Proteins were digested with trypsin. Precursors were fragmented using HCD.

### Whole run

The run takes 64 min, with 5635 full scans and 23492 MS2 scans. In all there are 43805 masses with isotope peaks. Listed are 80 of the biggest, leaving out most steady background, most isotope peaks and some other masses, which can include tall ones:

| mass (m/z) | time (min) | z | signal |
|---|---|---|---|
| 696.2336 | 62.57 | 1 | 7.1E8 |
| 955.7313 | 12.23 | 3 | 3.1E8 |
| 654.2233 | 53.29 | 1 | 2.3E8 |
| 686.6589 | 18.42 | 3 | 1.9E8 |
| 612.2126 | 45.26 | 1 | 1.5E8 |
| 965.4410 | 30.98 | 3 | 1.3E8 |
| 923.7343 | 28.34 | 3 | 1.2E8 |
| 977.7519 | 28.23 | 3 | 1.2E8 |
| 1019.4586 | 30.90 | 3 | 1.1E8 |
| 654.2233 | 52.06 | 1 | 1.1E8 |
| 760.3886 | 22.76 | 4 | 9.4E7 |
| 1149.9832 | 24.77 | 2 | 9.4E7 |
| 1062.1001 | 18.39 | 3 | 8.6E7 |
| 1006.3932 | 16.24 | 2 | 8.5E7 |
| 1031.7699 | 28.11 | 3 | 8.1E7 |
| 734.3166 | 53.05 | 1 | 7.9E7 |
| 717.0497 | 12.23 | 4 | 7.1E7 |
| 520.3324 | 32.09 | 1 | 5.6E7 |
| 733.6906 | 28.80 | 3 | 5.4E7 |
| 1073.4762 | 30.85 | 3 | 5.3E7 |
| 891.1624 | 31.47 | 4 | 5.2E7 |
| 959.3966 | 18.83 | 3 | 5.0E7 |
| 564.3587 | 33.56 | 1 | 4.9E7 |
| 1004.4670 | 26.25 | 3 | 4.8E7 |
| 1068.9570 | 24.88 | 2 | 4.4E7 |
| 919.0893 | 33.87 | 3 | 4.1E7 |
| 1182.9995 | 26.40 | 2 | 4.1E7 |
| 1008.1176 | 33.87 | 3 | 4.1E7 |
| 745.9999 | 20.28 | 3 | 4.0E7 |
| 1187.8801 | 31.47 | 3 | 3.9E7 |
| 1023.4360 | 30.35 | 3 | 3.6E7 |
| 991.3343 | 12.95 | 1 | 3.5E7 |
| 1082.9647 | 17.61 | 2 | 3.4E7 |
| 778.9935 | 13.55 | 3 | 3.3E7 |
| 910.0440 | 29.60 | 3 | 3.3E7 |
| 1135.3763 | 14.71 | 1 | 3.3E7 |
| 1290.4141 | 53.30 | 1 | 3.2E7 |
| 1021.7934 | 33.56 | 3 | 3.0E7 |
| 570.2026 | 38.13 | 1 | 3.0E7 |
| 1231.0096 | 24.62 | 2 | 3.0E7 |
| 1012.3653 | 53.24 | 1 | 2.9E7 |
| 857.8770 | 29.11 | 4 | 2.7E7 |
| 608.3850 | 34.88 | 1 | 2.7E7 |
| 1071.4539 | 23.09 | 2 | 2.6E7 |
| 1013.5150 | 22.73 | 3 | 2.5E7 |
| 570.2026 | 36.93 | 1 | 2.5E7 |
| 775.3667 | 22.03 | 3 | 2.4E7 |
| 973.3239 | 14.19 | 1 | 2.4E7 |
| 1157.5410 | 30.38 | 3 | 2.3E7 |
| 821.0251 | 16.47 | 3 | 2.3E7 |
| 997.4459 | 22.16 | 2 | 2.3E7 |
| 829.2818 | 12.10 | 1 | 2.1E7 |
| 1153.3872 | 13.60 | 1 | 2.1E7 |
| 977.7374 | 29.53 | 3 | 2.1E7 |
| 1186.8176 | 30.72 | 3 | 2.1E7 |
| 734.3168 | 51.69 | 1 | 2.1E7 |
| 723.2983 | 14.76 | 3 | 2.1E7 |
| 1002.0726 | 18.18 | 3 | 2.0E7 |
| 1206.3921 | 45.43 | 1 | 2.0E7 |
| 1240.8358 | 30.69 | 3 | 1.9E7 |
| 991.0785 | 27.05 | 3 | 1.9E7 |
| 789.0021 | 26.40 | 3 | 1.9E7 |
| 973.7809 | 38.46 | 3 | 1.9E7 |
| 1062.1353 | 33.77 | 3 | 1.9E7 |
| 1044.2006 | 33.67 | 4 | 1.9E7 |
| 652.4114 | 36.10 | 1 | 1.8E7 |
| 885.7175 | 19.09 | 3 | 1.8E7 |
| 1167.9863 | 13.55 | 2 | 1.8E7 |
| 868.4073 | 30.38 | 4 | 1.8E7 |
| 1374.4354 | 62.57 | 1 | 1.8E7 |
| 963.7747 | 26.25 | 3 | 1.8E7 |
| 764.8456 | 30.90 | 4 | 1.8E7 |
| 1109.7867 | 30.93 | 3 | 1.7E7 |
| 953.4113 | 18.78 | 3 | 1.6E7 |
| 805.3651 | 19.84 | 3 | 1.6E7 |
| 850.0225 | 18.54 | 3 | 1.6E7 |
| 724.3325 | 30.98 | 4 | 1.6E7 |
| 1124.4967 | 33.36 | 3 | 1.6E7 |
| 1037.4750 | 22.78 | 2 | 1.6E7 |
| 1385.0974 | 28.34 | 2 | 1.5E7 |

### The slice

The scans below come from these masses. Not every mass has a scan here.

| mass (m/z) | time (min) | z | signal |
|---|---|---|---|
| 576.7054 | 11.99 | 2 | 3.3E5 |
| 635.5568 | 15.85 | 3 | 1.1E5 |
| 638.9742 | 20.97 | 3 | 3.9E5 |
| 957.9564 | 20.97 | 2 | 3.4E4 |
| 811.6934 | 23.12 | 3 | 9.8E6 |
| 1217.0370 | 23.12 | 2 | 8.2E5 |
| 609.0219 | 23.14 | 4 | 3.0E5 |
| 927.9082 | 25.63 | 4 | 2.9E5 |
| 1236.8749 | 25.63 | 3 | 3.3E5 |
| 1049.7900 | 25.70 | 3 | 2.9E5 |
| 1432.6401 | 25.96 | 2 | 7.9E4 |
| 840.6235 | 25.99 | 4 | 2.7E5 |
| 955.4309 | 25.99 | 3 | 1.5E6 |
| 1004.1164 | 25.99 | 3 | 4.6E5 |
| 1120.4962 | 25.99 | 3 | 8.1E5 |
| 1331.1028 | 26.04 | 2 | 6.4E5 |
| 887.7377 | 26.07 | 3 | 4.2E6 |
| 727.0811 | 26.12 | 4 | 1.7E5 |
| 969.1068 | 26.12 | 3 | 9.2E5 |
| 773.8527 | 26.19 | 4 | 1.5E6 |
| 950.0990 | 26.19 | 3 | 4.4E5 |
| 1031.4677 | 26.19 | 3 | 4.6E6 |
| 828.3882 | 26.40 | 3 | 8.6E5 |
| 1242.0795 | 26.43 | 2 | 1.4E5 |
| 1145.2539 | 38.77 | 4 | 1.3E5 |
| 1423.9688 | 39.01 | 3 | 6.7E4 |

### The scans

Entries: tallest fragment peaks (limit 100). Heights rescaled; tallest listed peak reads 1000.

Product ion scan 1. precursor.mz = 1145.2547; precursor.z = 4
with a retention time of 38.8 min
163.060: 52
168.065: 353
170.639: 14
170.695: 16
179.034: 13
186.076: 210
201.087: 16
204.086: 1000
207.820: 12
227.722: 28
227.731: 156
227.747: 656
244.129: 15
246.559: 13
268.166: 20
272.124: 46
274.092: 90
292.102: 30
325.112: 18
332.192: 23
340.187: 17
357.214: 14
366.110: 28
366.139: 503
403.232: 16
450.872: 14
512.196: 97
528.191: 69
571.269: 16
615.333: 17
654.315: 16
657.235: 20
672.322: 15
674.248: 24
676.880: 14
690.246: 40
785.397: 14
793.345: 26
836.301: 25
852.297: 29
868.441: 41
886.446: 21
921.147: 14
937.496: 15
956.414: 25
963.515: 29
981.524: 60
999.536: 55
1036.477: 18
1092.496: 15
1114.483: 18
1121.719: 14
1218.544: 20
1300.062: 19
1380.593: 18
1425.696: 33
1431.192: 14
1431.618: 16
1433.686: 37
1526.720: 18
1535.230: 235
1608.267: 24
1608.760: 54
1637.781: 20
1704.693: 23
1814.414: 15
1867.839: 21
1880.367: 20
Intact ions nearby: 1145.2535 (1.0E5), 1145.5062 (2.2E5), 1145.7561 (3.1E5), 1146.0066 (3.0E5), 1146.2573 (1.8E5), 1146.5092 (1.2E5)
Assignment: AEALGETLTLPGLVSADNGTYTC[Carbamidomethyl]EAANK, glycosylated (about 1712 Da of glycan, composition uncertain) 90%
Matched peaks:
168.065: HexNAc-2H2O oxonium
186.076: HexNAc-H2O oxonium
201.087: b_2
204.086: HexNAc oxonium
244.129: a_3
268.166: int(LPG)
272.124: b_3
332.192: y_3
357.214: int(GLVS)
366.139: HexHexNAc oxonium
403.232: y_4
512.196: HexHexNAcFuc oxonium
528.191: Hex2HexNAc oxonium
571.269: b_6
654.315: b_7-H2O
672.322: b_7
785.397: b_8
793.345: y_7
868.441: b_9-H2O
886.446: b_9
956.414: y_8
981.524: b_10-H2O
999.536: b_10
1114.483: y_10
1433.686: Y0++
1535.230: Y1++
1608.267: Y1+Fuc++
1608.760: Y1+Fuc++ 13C
1867.839: y_18

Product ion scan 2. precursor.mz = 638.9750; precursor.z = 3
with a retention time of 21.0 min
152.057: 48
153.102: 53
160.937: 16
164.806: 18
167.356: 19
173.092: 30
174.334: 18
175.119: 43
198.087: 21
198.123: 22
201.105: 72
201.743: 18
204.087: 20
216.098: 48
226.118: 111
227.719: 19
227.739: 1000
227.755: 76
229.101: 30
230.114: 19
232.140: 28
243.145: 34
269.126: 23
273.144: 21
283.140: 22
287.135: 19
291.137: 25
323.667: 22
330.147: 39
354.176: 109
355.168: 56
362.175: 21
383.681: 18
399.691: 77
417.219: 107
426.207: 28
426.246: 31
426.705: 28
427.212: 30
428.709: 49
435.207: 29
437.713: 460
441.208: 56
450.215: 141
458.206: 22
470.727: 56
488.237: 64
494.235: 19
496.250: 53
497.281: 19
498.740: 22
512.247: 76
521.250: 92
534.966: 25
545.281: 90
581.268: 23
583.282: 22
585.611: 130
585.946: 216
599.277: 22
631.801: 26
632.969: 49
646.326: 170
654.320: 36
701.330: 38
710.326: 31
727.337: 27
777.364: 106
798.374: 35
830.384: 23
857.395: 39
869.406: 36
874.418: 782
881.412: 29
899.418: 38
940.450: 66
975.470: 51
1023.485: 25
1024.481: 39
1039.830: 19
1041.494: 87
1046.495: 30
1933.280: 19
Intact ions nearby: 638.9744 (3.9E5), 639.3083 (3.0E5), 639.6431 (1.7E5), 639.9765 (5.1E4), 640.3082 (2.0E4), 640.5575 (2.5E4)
Assignment: AAPQQSASQATPMTQGQGR 99%
Matched peaks:
173.092: int(AT)
175.119: y_1
198.087: int(QS-H2O)
198.123: int(PQ-CO)
201.105: int(PM-CO)
216.098: int(QS)
226.118: int(PQ)
229.101: int(PM)
230.114: int(TQ)
232.140: y_2
269.126: int(QSA-H2O)
273.144: y_5++
287.135: int(QSA)
323.667: y_6++
330.147: int(TPM)
354.176: int(PQQ)
417.219: y_4
428.709: y_8-H2O++
437.713: y_8++
441.208: int(PQQS)
458.206: int(PMTQ)
488.237: y_9++
496.250: b_5
512.247: int(PQQSA)
545.281: y_5
583.282: b_6
599.277: int(PQQSAS)
632.969: precursor-H2O+++
646.326: y_6
654.320: b_7
701.330: y_14-H2O++
777.364: y_7
857.395: y_8-NH3
869.406: b_9
874.418: y_8
940.450: b_10
975.470: y_9
1023.485: b_11-H2O
1041.494: b_11
1046.495: y_10

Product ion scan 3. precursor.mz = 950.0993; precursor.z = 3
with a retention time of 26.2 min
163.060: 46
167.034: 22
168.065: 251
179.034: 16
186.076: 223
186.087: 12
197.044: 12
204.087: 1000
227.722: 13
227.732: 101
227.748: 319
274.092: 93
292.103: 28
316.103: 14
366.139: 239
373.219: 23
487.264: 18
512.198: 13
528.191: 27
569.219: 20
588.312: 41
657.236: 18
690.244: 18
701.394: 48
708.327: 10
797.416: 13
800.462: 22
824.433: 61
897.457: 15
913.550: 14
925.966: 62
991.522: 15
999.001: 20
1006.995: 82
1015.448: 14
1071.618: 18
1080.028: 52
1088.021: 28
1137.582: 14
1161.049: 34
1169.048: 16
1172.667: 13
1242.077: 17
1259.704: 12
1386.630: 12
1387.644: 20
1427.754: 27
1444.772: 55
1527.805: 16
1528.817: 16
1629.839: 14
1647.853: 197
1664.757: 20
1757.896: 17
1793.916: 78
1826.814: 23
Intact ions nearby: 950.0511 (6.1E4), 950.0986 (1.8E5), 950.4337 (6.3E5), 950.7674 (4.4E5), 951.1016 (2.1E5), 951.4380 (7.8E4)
Assignment: ANSTGTLVITNPTR plus an N-glycan near 1404 Da; its composition is open 90%
Matched peaks:
168.065: HexNAc-2H2O oxonium
186.076: HexNAc-H2O oxonium
186.087: b_2
204.087: HexNAc oxonium
366.139: HexHexNAc oxonium
373.219: y_3
487.264: y_4
512.198: HexHexNAcFuc oxonium
528.191: Hex2HexNAc oxonium
588.312: y_5
701.394: y_6
800.462: y_7
824.433: Y1++
897.457: Y1+Fuc++
913.550: y_8
925.966: Y2++
999.001: Y2+Fuc++
1006.995: Y3++
1071.618: y_10
1088.021: Y4++
1169.048: Y5++
1172.667: y_11
1259.704: y_12
1444.772: Y0
1647.853: Y1
1793.916: Y1+Fuc

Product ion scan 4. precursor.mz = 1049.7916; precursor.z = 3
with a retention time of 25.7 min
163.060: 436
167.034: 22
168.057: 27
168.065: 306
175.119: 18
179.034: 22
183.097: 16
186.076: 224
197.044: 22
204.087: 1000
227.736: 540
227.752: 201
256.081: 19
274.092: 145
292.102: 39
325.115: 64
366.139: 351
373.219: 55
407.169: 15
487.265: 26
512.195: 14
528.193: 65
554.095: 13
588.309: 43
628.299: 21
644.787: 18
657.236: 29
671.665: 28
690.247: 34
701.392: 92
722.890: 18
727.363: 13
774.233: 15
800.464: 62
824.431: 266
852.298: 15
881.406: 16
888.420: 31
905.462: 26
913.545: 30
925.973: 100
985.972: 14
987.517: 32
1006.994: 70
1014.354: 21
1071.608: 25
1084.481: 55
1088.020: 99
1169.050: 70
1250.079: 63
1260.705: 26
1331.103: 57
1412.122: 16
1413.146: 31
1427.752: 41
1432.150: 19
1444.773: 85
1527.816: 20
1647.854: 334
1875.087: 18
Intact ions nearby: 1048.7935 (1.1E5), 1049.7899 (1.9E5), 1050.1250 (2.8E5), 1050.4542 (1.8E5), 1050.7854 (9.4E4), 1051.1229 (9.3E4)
Assignment: ANSTGTLVITNPTR plus an N-glycan near 1703 Da; its composition is open 90%
Matched peaks:
168.065: HexNAc-2H2O oxonium
175.119: y_1
186.076: HexNAc-H2O oxonium
204.087: HexNAc oxonium
366.139: HexHexNAc oxonium
373.219: y_3
487.265: y_4
528.193: Hex2HexNAc oxonium
588.309: y_5
628.299: b_7-NH3
671.665: Y3+++
701.392: y_6
722.890: Y0++
727.363: b_8-NH3
800.464: y_7
824.431: Y1++
913.545: y_8
925.973: Y2++
1006.994: Y3++
1071.608: y_10
1088.020: Y4++
1169.050: Y5++
1444.773: Y0
1647.854: Y1

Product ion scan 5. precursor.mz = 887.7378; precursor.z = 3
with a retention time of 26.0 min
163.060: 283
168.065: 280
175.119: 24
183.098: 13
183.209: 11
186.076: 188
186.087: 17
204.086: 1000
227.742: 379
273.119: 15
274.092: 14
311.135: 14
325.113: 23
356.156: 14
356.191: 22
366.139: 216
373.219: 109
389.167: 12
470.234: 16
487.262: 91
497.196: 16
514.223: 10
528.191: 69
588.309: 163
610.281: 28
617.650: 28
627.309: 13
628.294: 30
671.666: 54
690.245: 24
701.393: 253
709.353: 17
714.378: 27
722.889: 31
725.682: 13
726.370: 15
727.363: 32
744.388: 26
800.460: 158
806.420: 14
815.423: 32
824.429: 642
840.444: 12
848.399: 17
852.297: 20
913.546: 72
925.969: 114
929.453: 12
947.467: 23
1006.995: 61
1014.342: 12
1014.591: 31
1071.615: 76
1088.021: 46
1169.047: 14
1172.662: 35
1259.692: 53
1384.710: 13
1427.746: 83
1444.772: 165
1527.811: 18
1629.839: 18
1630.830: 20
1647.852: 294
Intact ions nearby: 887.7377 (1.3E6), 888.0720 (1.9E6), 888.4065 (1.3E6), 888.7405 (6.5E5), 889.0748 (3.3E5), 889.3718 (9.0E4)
Assignment: AN[Glycan:HexNAc2Hex5]STGTLVITNPTR 90%
Matched peaks:
168.065: HexNAc-2H2O oxonium
175.119: y_1
186.076: HexNAc-H2O oxonium
186.087: b_2
204.086: HexNAc oxonium
273.119: b_3
356.156: b_4-H2O
356.191: y_3-NH3
366.139: HexHexNAc oxonium
373.219: y_3
470.234: y_4-NH3
487.262: y_4
514.223: b_6-H2O
528.191: Hex2HexNAc oxonium
588.309: y_5
617.650: Y2+++
627.309: b_7-H2O
628.294: b_7-NH3
671.666: Y3+++
701.393: y_6
722.889: Y0++
725.682: Y4+++
726.370: b_8-H2O
727.363: b_8-NH3
744.388: b_8
800.460: y_7
824.429: Y1++
840.444: b_9-NH3
913.546: y_8
925.969: Y2++
1006.995: Y3++
1014.591: y_9
1071.615: y_10
1088.021: Y4++
1169.047: Y5++
1172.662: y_11
1259.692: y_12
1444.772: Y0
1647.852: Y1

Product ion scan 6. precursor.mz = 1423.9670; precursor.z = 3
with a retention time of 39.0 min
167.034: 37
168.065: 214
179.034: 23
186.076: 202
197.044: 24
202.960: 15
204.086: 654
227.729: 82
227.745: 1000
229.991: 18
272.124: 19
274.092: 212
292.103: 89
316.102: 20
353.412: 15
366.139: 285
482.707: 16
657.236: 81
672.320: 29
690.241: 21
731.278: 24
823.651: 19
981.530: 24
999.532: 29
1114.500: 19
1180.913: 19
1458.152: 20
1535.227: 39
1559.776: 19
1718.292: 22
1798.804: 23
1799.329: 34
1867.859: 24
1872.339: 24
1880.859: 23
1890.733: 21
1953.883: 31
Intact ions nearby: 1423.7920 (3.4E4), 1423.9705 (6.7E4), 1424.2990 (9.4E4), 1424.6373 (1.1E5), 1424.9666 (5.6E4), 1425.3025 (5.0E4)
Assignment: not identified

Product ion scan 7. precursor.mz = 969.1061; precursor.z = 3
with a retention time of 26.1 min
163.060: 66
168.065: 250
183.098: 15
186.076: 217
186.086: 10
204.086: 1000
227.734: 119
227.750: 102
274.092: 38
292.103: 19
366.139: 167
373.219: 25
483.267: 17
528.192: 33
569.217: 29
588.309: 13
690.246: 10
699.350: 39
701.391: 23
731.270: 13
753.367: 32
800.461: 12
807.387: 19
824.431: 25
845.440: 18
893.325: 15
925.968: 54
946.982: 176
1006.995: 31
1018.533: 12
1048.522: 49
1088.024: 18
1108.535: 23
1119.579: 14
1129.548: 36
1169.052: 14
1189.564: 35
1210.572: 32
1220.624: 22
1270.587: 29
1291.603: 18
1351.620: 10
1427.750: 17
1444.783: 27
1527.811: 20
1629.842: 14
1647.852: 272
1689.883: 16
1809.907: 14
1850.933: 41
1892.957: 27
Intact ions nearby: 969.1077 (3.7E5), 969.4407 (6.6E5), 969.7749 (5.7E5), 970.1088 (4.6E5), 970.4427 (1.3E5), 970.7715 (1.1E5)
Assignment: ANSTGTLVITNPTR, glycosylated (about 1461 Da of glycan, composition uncertain) 90%
Matched peaks:
168.065: HexNAc-2H2O oxonium
186.076: HexNAc-H2O oxonium
186.086: b_2
204.086: HexNAc oxonium
366.139: HexHexNAc oxonium
373.219: y_3
528.192: Hex2HexNAc oxonium
588.309: y_5
701.391: y_6
800.461: y_7
824.431: Y1++
925.968: Y2++
1006.995: Y3++
1088.024: Y4++
1169.052: Y5++
1444.783: Y0
1647.852: Y1
1850.933: Y2

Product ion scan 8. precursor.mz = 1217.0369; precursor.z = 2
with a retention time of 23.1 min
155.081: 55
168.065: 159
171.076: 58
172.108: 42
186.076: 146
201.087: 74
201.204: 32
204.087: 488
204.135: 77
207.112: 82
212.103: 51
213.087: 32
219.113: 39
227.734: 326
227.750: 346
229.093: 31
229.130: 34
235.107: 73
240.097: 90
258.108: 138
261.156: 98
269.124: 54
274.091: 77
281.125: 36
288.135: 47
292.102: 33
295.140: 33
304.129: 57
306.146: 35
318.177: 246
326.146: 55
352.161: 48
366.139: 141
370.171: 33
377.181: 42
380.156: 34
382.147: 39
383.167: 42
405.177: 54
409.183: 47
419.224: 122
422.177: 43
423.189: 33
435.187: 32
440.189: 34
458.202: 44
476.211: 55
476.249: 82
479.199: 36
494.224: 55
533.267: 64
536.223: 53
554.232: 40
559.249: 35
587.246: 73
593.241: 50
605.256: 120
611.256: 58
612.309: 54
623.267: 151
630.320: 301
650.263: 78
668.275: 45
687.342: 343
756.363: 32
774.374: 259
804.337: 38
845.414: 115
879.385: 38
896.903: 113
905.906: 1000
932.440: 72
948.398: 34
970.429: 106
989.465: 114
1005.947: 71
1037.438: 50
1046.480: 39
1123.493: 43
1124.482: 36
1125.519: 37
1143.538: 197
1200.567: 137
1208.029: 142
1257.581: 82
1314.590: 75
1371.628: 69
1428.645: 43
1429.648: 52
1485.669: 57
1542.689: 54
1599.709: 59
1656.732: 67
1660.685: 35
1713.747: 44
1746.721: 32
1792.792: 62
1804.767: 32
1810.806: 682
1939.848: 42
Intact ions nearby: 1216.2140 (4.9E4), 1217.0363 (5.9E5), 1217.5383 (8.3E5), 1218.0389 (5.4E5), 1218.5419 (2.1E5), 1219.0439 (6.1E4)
Assignment: TSSFAEPGGGGGGGGGGPGGSASGPGGTGGGK 99%
Matched peaks:
155.081: int(PG)
171.076: b_2-H2O
201.087: int(AE)
204.135: y_2
207.112: int(SF-CO)
212.103: int(PGG)
219.113: int(FA)
229.093: int(GGGG)
235.107: int(SF)
258.108: b_3-H2O
261.156: y_3
269.124: int(PGGG)
288.135: int(SFA-H2O)
306.146: int(SFA)
318.177: y_4
326.146: int(PGGGG)
370.171: int(PGGSA)
383.167: int(PGGGGG)
405.177: b_4-H2O
419.224: y_5
423.189: b_4
435.187: int(SFAE)
476.211: b_5-H2O
476.249: y_6
494.224: b_5
533.267: y_7
605.256: b_6-H2O
612.309: y_8-H2O
623.267: b_6
630.320: y_8
687.342: y_9
756.363: y_10-H2O
774.374: y_10
845.414: y_11
896.903: y_26-H2O++
905.906: y_26++
932.440: y_12
948.398: b_11
970.429: y_27++
989.465: y_13
1005.947: y_28++
1046.480: y_14
1125.519: y_15-H2O
1143.538: y_15
1200.567: y_16
1208.029: precursor-H2O++
1257.581: y_17
1371.628: y_19
1428.645: y_20
1429.648: y_20 13C
1485.669: y_21
1542.689: y_22
1599.709: y_23
1656.732: y_24
1713.747: y_25
1746.721: b_23
1792.792: y_26-H2O
1810.806: y_26
1939.848: y_27

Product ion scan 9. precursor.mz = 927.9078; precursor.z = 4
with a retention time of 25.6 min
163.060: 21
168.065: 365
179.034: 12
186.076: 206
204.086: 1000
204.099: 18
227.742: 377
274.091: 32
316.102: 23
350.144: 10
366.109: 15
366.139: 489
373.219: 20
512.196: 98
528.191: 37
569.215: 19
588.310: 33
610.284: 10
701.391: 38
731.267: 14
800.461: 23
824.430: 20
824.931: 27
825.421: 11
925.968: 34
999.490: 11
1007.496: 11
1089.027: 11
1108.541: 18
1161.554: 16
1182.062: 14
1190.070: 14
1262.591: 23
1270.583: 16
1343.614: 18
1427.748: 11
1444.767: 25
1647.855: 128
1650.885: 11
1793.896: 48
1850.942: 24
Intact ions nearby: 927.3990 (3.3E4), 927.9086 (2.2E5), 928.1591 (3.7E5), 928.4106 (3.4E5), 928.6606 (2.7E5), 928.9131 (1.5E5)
Assignment: ANSTGTLVITNPTR, glycosylated (about 2264 Da of glycan, composition uncertain) 90%
Matched peaks:
168.065: HexNAc-2H2O oxonium
186.076: HexNAc-H2O oxonium
204.086: HexNAc oxonium
366.139: HexHexNAc oxonium
373.219: y_3
512.196: HexHexNAcFuc oxonium
528.191: Hex2HexNAc oxonium
588.310: y_5
701.391: y_6
800.461: y_7
824.430: Y1++
824.931: Y1++ 13C
925.968: Y2++
1444.767: Y0
1647.855: Y1
1793.896: Y1+Fuc
1850.942: Y2

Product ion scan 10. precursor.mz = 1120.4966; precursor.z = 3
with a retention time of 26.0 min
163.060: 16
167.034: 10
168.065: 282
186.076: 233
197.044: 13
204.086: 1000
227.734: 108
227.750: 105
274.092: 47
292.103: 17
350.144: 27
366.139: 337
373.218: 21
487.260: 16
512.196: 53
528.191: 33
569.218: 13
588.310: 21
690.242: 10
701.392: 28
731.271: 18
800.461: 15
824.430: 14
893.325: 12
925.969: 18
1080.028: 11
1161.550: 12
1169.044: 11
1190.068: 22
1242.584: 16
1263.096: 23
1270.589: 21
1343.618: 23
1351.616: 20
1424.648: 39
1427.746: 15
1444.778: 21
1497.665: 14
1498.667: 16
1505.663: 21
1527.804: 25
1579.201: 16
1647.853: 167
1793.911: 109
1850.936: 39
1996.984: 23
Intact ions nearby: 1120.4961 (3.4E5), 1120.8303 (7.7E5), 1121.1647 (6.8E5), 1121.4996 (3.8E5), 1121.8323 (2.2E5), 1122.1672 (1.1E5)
Assignment: ANSTGTLVITNPTR with an N-glycan of about 1915 Da, composition not settled 90%
Matched peaks:
168.065: HexNAc-2H2O oxonium
186.076: HexNAc-H2O oxonium
204.086: HexNAc oxonium
366.139: HexHexNAc oxonium
373.218: y_3
487.260: y_4
512.196: HexHexNAcFuc oxonium
528.191: Hex2HexNAc oxonium
588.310: y_5
701.392: y_6
800.461: y_7
824.430: Y1++
925.969: Y2++
1169.044: Y5++
1444.778: Y0
1647.853: Y1
1793.911: Y1+Fuc
1850.936: Y2
1996.984: Y2+Fuc

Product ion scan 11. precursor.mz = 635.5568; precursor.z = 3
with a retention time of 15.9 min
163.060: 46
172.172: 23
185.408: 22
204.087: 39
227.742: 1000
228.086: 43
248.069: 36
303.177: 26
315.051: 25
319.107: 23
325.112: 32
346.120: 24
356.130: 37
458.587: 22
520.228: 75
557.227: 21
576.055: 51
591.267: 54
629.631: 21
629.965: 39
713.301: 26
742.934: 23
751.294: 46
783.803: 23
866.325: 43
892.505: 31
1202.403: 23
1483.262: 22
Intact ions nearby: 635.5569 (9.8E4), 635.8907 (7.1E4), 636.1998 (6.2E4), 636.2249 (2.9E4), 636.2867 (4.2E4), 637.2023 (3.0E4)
Assignment: C[Carbamidomethyl]SASC[Carbamidomethyl]QC[Carbamidomethyl]GQDC[Carbamidomethyl]AGC[Carbamidomethyl]QR 90%
Matched peaks:
248.069: b_2
303.177: y_2
319.107: b_3
520.228: y_4
591.267: y_5
751.294: y_6
866.325: y_7

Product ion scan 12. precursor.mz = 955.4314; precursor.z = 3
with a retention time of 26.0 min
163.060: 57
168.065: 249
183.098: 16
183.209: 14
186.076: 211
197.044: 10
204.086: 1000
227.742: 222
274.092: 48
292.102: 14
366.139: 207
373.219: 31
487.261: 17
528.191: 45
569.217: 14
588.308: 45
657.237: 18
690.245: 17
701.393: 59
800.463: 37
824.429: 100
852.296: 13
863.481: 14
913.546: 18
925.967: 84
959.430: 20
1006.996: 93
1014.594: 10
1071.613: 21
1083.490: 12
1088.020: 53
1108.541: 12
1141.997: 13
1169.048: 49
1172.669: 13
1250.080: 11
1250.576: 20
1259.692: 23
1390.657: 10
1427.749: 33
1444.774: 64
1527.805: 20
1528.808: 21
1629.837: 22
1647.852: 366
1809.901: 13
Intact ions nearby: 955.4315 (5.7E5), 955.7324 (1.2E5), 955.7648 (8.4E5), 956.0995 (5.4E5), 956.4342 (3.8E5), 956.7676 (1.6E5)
Assignment: ANSTGTLVITNPTR, glycosylated (about 1420 Da of glycan, composition uncertain) 90%
Matched peaks:
168.065: HexNAc-2H2O oxonium
186.076: HexNAc-H2O oxonium
204.086: HexNAc oxonium
366.139: HexHexNAc oxonium
373.219: y_3
487.261: y_4
528.191: Hex2HexNAc oxonium
588.308: y_5
701.393: y_6
800.463: y_7
824.429: Y1++
913.546: y_8
925.967: Y2++
1006.996: Y3++
1014.594: y_9
1071.613: y_10
1088.020: Y4++
1169.048: Y5++
1172.669: y_11
1259.692: y_12
1444.774: Y0
1647.852: Y1

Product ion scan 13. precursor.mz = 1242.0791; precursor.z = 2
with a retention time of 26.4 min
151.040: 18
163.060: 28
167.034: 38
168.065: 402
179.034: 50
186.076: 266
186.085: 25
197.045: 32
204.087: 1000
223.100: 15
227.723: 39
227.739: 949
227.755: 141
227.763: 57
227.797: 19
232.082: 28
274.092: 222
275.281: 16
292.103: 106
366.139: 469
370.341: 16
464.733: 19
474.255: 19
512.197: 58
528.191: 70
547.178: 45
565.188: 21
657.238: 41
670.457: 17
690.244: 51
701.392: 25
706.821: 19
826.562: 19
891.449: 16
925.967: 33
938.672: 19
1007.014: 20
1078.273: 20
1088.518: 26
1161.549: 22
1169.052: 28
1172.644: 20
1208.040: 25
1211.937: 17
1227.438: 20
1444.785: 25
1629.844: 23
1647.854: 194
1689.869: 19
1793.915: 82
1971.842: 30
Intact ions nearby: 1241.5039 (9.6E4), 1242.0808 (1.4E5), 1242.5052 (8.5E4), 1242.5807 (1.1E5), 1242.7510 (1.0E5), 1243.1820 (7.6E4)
Assignment: ANSTGTLVITNPTR plus an N-glycan near 1038 Da; its composition is open 90%
Matched peaks:
168.065: HexNAc-2H2O oxonium
186.076: HexNAc-H2O oxonium
186.085: b_2
204.087: HexNAc oxonium
366.139: HexHexNAc oxonium
512.197: HexHexNAcFuc oxonium
528.191: Hex2HexNAc oxonium
701.392: y_6
925.967: Y2++
1007.014: Y3++
1169.052: Y5++
1172.644: y_11
1444.785: Y0
1647.854: Y1
1793.915: Y1+Fuc

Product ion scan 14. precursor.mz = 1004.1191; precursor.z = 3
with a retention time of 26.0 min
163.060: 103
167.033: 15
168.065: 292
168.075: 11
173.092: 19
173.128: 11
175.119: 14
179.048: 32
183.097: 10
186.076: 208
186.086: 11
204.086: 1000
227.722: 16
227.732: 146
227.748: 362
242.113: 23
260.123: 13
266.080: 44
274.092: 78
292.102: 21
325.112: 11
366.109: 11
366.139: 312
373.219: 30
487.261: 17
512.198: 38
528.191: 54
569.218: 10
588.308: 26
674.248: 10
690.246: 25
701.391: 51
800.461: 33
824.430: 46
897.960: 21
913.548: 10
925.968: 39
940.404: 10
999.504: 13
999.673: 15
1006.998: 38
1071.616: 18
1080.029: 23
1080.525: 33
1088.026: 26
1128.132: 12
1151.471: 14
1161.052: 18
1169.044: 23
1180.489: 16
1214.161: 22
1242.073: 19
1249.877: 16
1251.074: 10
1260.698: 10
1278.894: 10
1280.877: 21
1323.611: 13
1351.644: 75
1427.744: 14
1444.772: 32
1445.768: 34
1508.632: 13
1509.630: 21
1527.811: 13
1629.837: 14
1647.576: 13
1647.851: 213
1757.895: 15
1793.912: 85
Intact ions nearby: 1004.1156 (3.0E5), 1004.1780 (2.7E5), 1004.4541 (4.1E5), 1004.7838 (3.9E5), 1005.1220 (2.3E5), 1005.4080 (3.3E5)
Assignment: ANSTGTLVITNPTR carrying about 1566 Da of N-glycan of unsettled composition 90%
Matched peaks:
168.065: HexNAc-2H2O oxonium
168.075: b_2-H2O
175.119: y_1
186.076: HexNAc-H2O oxonium
186.086: b_2
204.086: HexNAc oxonium
242.113: int(TGT-H2O)
260.123: int(TGT)
366.139: HexHexNAc oxonium
373.219: y_3
487.261: y_4
512.198: HexHexNAcFuc oxonium
528.191: Hex2HexNAc oxonium
588.308: y_5
701.391: y_6
800.461: y_7
824.430: Y1++
913.548: y_8
925.968: Y2++
1006.998: Y3++
1071.616: y_10
1088.026: Y4++
1169.044: Y5++
1444.772: Y0
1445.768: Y0 13C
1647.851: Y1
1793.912: Y1+Fuc

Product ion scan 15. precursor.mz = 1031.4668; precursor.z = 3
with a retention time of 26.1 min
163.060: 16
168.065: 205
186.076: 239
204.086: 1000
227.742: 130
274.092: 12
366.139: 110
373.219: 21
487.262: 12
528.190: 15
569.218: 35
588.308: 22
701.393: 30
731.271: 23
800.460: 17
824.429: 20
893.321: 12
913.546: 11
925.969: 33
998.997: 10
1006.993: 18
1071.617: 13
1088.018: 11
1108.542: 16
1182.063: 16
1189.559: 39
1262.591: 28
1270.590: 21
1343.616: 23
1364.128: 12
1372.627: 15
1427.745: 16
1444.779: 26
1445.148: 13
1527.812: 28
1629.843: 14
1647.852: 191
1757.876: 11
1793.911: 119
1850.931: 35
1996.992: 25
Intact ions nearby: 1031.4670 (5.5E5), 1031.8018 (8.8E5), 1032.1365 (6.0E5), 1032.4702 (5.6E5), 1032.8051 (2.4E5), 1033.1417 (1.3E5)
Assignment: AN[Glycan:HexNAc5Hex3Fuc1]STGTLVITNPTR 90%
Matched peaks:
168.065: HexNAc-2H2O oxonium
186.076: HexNAc-H2O oxonium
204.086: HexNAc oxonium
366.139: HexHexNAc oxonium
373.219: y_3
487.262: y_4
528.190: Hex2HexNAc oxonium
588.308: y_5
701.393: y_6
800.460: y_7
824.429: Y1++
913.546: y_8
925.969: Y2++
998.997: Y2+Fuc++
1006.993: Y3++
1071.617: y_10
1088.018: Y4++
1444.779: Y0
1647.852: Y1
1793.911: Y1+Fuc
1850.931: Y2
1996.992: Y2+Fuc

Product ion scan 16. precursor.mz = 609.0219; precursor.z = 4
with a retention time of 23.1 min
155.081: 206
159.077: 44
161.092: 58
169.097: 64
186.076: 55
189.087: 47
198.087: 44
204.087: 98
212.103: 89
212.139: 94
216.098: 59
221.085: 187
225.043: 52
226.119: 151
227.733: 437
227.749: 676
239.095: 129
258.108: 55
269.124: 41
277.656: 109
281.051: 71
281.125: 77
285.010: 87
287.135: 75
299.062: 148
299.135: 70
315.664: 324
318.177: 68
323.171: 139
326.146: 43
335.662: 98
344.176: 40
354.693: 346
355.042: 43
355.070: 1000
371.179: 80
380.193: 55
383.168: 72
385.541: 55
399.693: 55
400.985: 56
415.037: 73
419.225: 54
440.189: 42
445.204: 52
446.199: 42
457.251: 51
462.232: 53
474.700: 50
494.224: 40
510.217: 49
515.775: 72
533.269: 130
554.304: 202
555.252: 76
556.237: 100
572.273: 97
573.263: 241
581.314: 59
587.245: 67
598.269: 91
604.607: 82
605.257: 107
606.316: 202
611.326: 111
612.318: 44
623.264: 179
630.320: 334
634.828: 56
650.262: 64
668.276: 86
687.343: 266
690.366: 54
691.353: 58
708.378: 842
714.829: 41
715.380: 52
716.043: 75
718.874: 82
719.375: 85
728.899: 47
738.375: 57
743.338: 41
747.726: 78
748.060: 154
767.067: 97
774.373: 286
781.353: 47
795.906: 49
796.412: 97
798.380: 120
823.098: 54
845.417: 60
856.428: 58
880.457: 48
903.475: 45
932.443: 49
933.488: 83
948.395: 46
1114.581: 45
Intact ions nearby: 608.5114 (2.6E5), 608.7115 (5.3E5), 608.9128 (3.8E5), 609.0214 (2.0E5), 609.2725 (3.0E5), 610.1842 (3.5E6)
The same neutral mass as scan 8, at another charge and at about the same time. Recurring here: that scan's y_4, y_5, y_7, y_8, y_9, y_10, y_11 and y_12.
Assignment: TSSFAEPGGGGGGGGGGPGGSASGPGGTGGGK 90%
Matched peaks:
161.092: a_2
189.087: b_2
198.087: int(GSA-H2O)
212.103: int(PGG)
216.098: int(GSA)
258.108: b_3-H2O
269.124: int(PGGG)
299.135: int(PGGS)
315.664: y_8++
318.177: y_4
326.146: int(PGGGG)
335.662: y_9-NH3++
344.176: y_9++
383.168: int(PGGGGG)
419.225: y_5
494.224: b_5
533.269: y_7
572.273: y_15++
605.257: b_6-H2O
623.264: b_6
630.320: y_8
687.343: y_9
714.829: y_20++
743.338: y_21++
774.373: y_10
845.417: y_11
932.443: y_12
Apparently also in the isolation window: QTSQQPAGPPAQQRPPPQGGPPQPGPGPQR, 5+, precursor 608.51. Ions: b_4 445.204, y_4 457.251, y_5 554.304, b_5 573.263, y_6 611.326, y_7 708.378, b_8 798.380, y_9 933.488

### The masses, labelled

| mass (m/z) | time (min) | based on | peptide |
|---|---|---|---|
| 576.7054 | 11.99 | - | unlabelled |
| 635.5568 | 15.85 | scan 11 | C[Carbamidomethyl]SASC[Carbamidomethyl]QC[Carbamidomethyl]GQDC[Carbamidomethyl]AGC[Carbamidomethyl]QR |
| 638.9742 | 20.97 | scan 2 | AAPQQSASQATPMTQGQGR |
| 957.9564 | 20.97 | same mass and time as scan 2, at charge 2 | AAPQQSASQATPMTQGQGR |
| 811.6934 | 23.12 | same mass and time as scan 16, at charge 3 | TSSFAEPGGGGGGGGGGPGGSASGPGGTGGGK |
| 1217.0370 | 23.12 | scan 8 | TSSFAEPGGGGGGGGGGPGGSASGPGGTGGGK |
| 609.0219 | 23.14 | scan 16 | TSSFAEPGGGGGGGGGGPGGSASGPGGTGGGK |
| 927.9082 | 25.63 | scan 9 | ANSTGTLVITNPTR plus an N-glycan near 2264 Da; its composition is open |
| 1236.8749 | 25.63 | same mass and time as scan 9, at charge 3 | ANSTGTLVITNPTR with an N-glycan of about 2264 Da, composition not settled |
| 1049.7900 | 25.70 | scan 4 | ANSTGTLVITNPTR with an N-glycan of about 1703 Da, composition not settled |
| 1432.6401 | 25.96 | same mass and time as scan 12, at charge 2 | ANSTGTLVITNPTR with an N-glycan of about 1420 Da, composition not settled |
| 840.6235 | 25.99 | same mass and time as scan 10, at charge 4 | ANSTGTLVITNPTR plus an N-glycan near 1915 Da; its composition is open |
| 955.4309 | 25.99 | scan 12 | ANSTGTLVITNPTR carrying about 1420 Da of N-glycan of unsettled composition |
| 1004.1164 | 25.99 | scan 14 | ANSTGTLVITNPTR plus an N-glycan near 1566 Da; its composition is open |
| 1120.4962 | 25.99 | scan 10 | ANSTGTLVITNPTR carrying about 1915 Da of N-glycan of unsettled composition |
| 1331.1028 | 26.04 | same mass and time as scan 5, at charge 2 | AN[Glycan:HexNAc2Hex5]STGTLVITNPTR |
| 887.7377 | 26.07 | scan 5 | AN[Glycan:HexNAc2Hex5]STGTLVITNPTR |
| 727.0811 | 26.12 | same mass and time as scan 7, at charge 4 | ANSTGTLVITNPTR, glycosylated (about 1461 Da of glycan, composition uncertain) |
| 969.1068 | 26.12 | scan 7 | ANSTGTLVITNPTR plus an N-glycan near 1461 Da; its composition is open |
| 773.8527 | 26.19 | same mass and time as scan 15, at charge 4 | AN[Glycan:HexNAc5Hex3Fuc1]STGTLVITNPTR |
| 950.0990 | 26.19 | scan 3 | ANSTGTLVITNPTR, glycosylated (about 1404 Da of glycan, composition uncertain) |
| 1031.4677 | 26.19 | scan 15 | AN[Glycan:HexNAc5Hex3Fuc1]STGTLVITNPTR |
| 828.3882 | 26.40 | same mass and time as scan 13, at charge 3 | ANSTGTLVITNPTR plus an N-glycan near 1038 Da; its composition is open |
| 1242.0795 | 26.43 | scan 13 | ANSTGTLVITNPTR carrying about 1038 Da of N-glycan of unsettled composition |
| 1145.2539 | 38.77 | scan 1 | AEALGETLTLPGLVSADNGTYTC[Carbamidomethyl]EAANK carrying about 1712 Da of N-glycan of unsettled composition |
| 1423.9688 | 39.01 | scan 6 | unlabelled |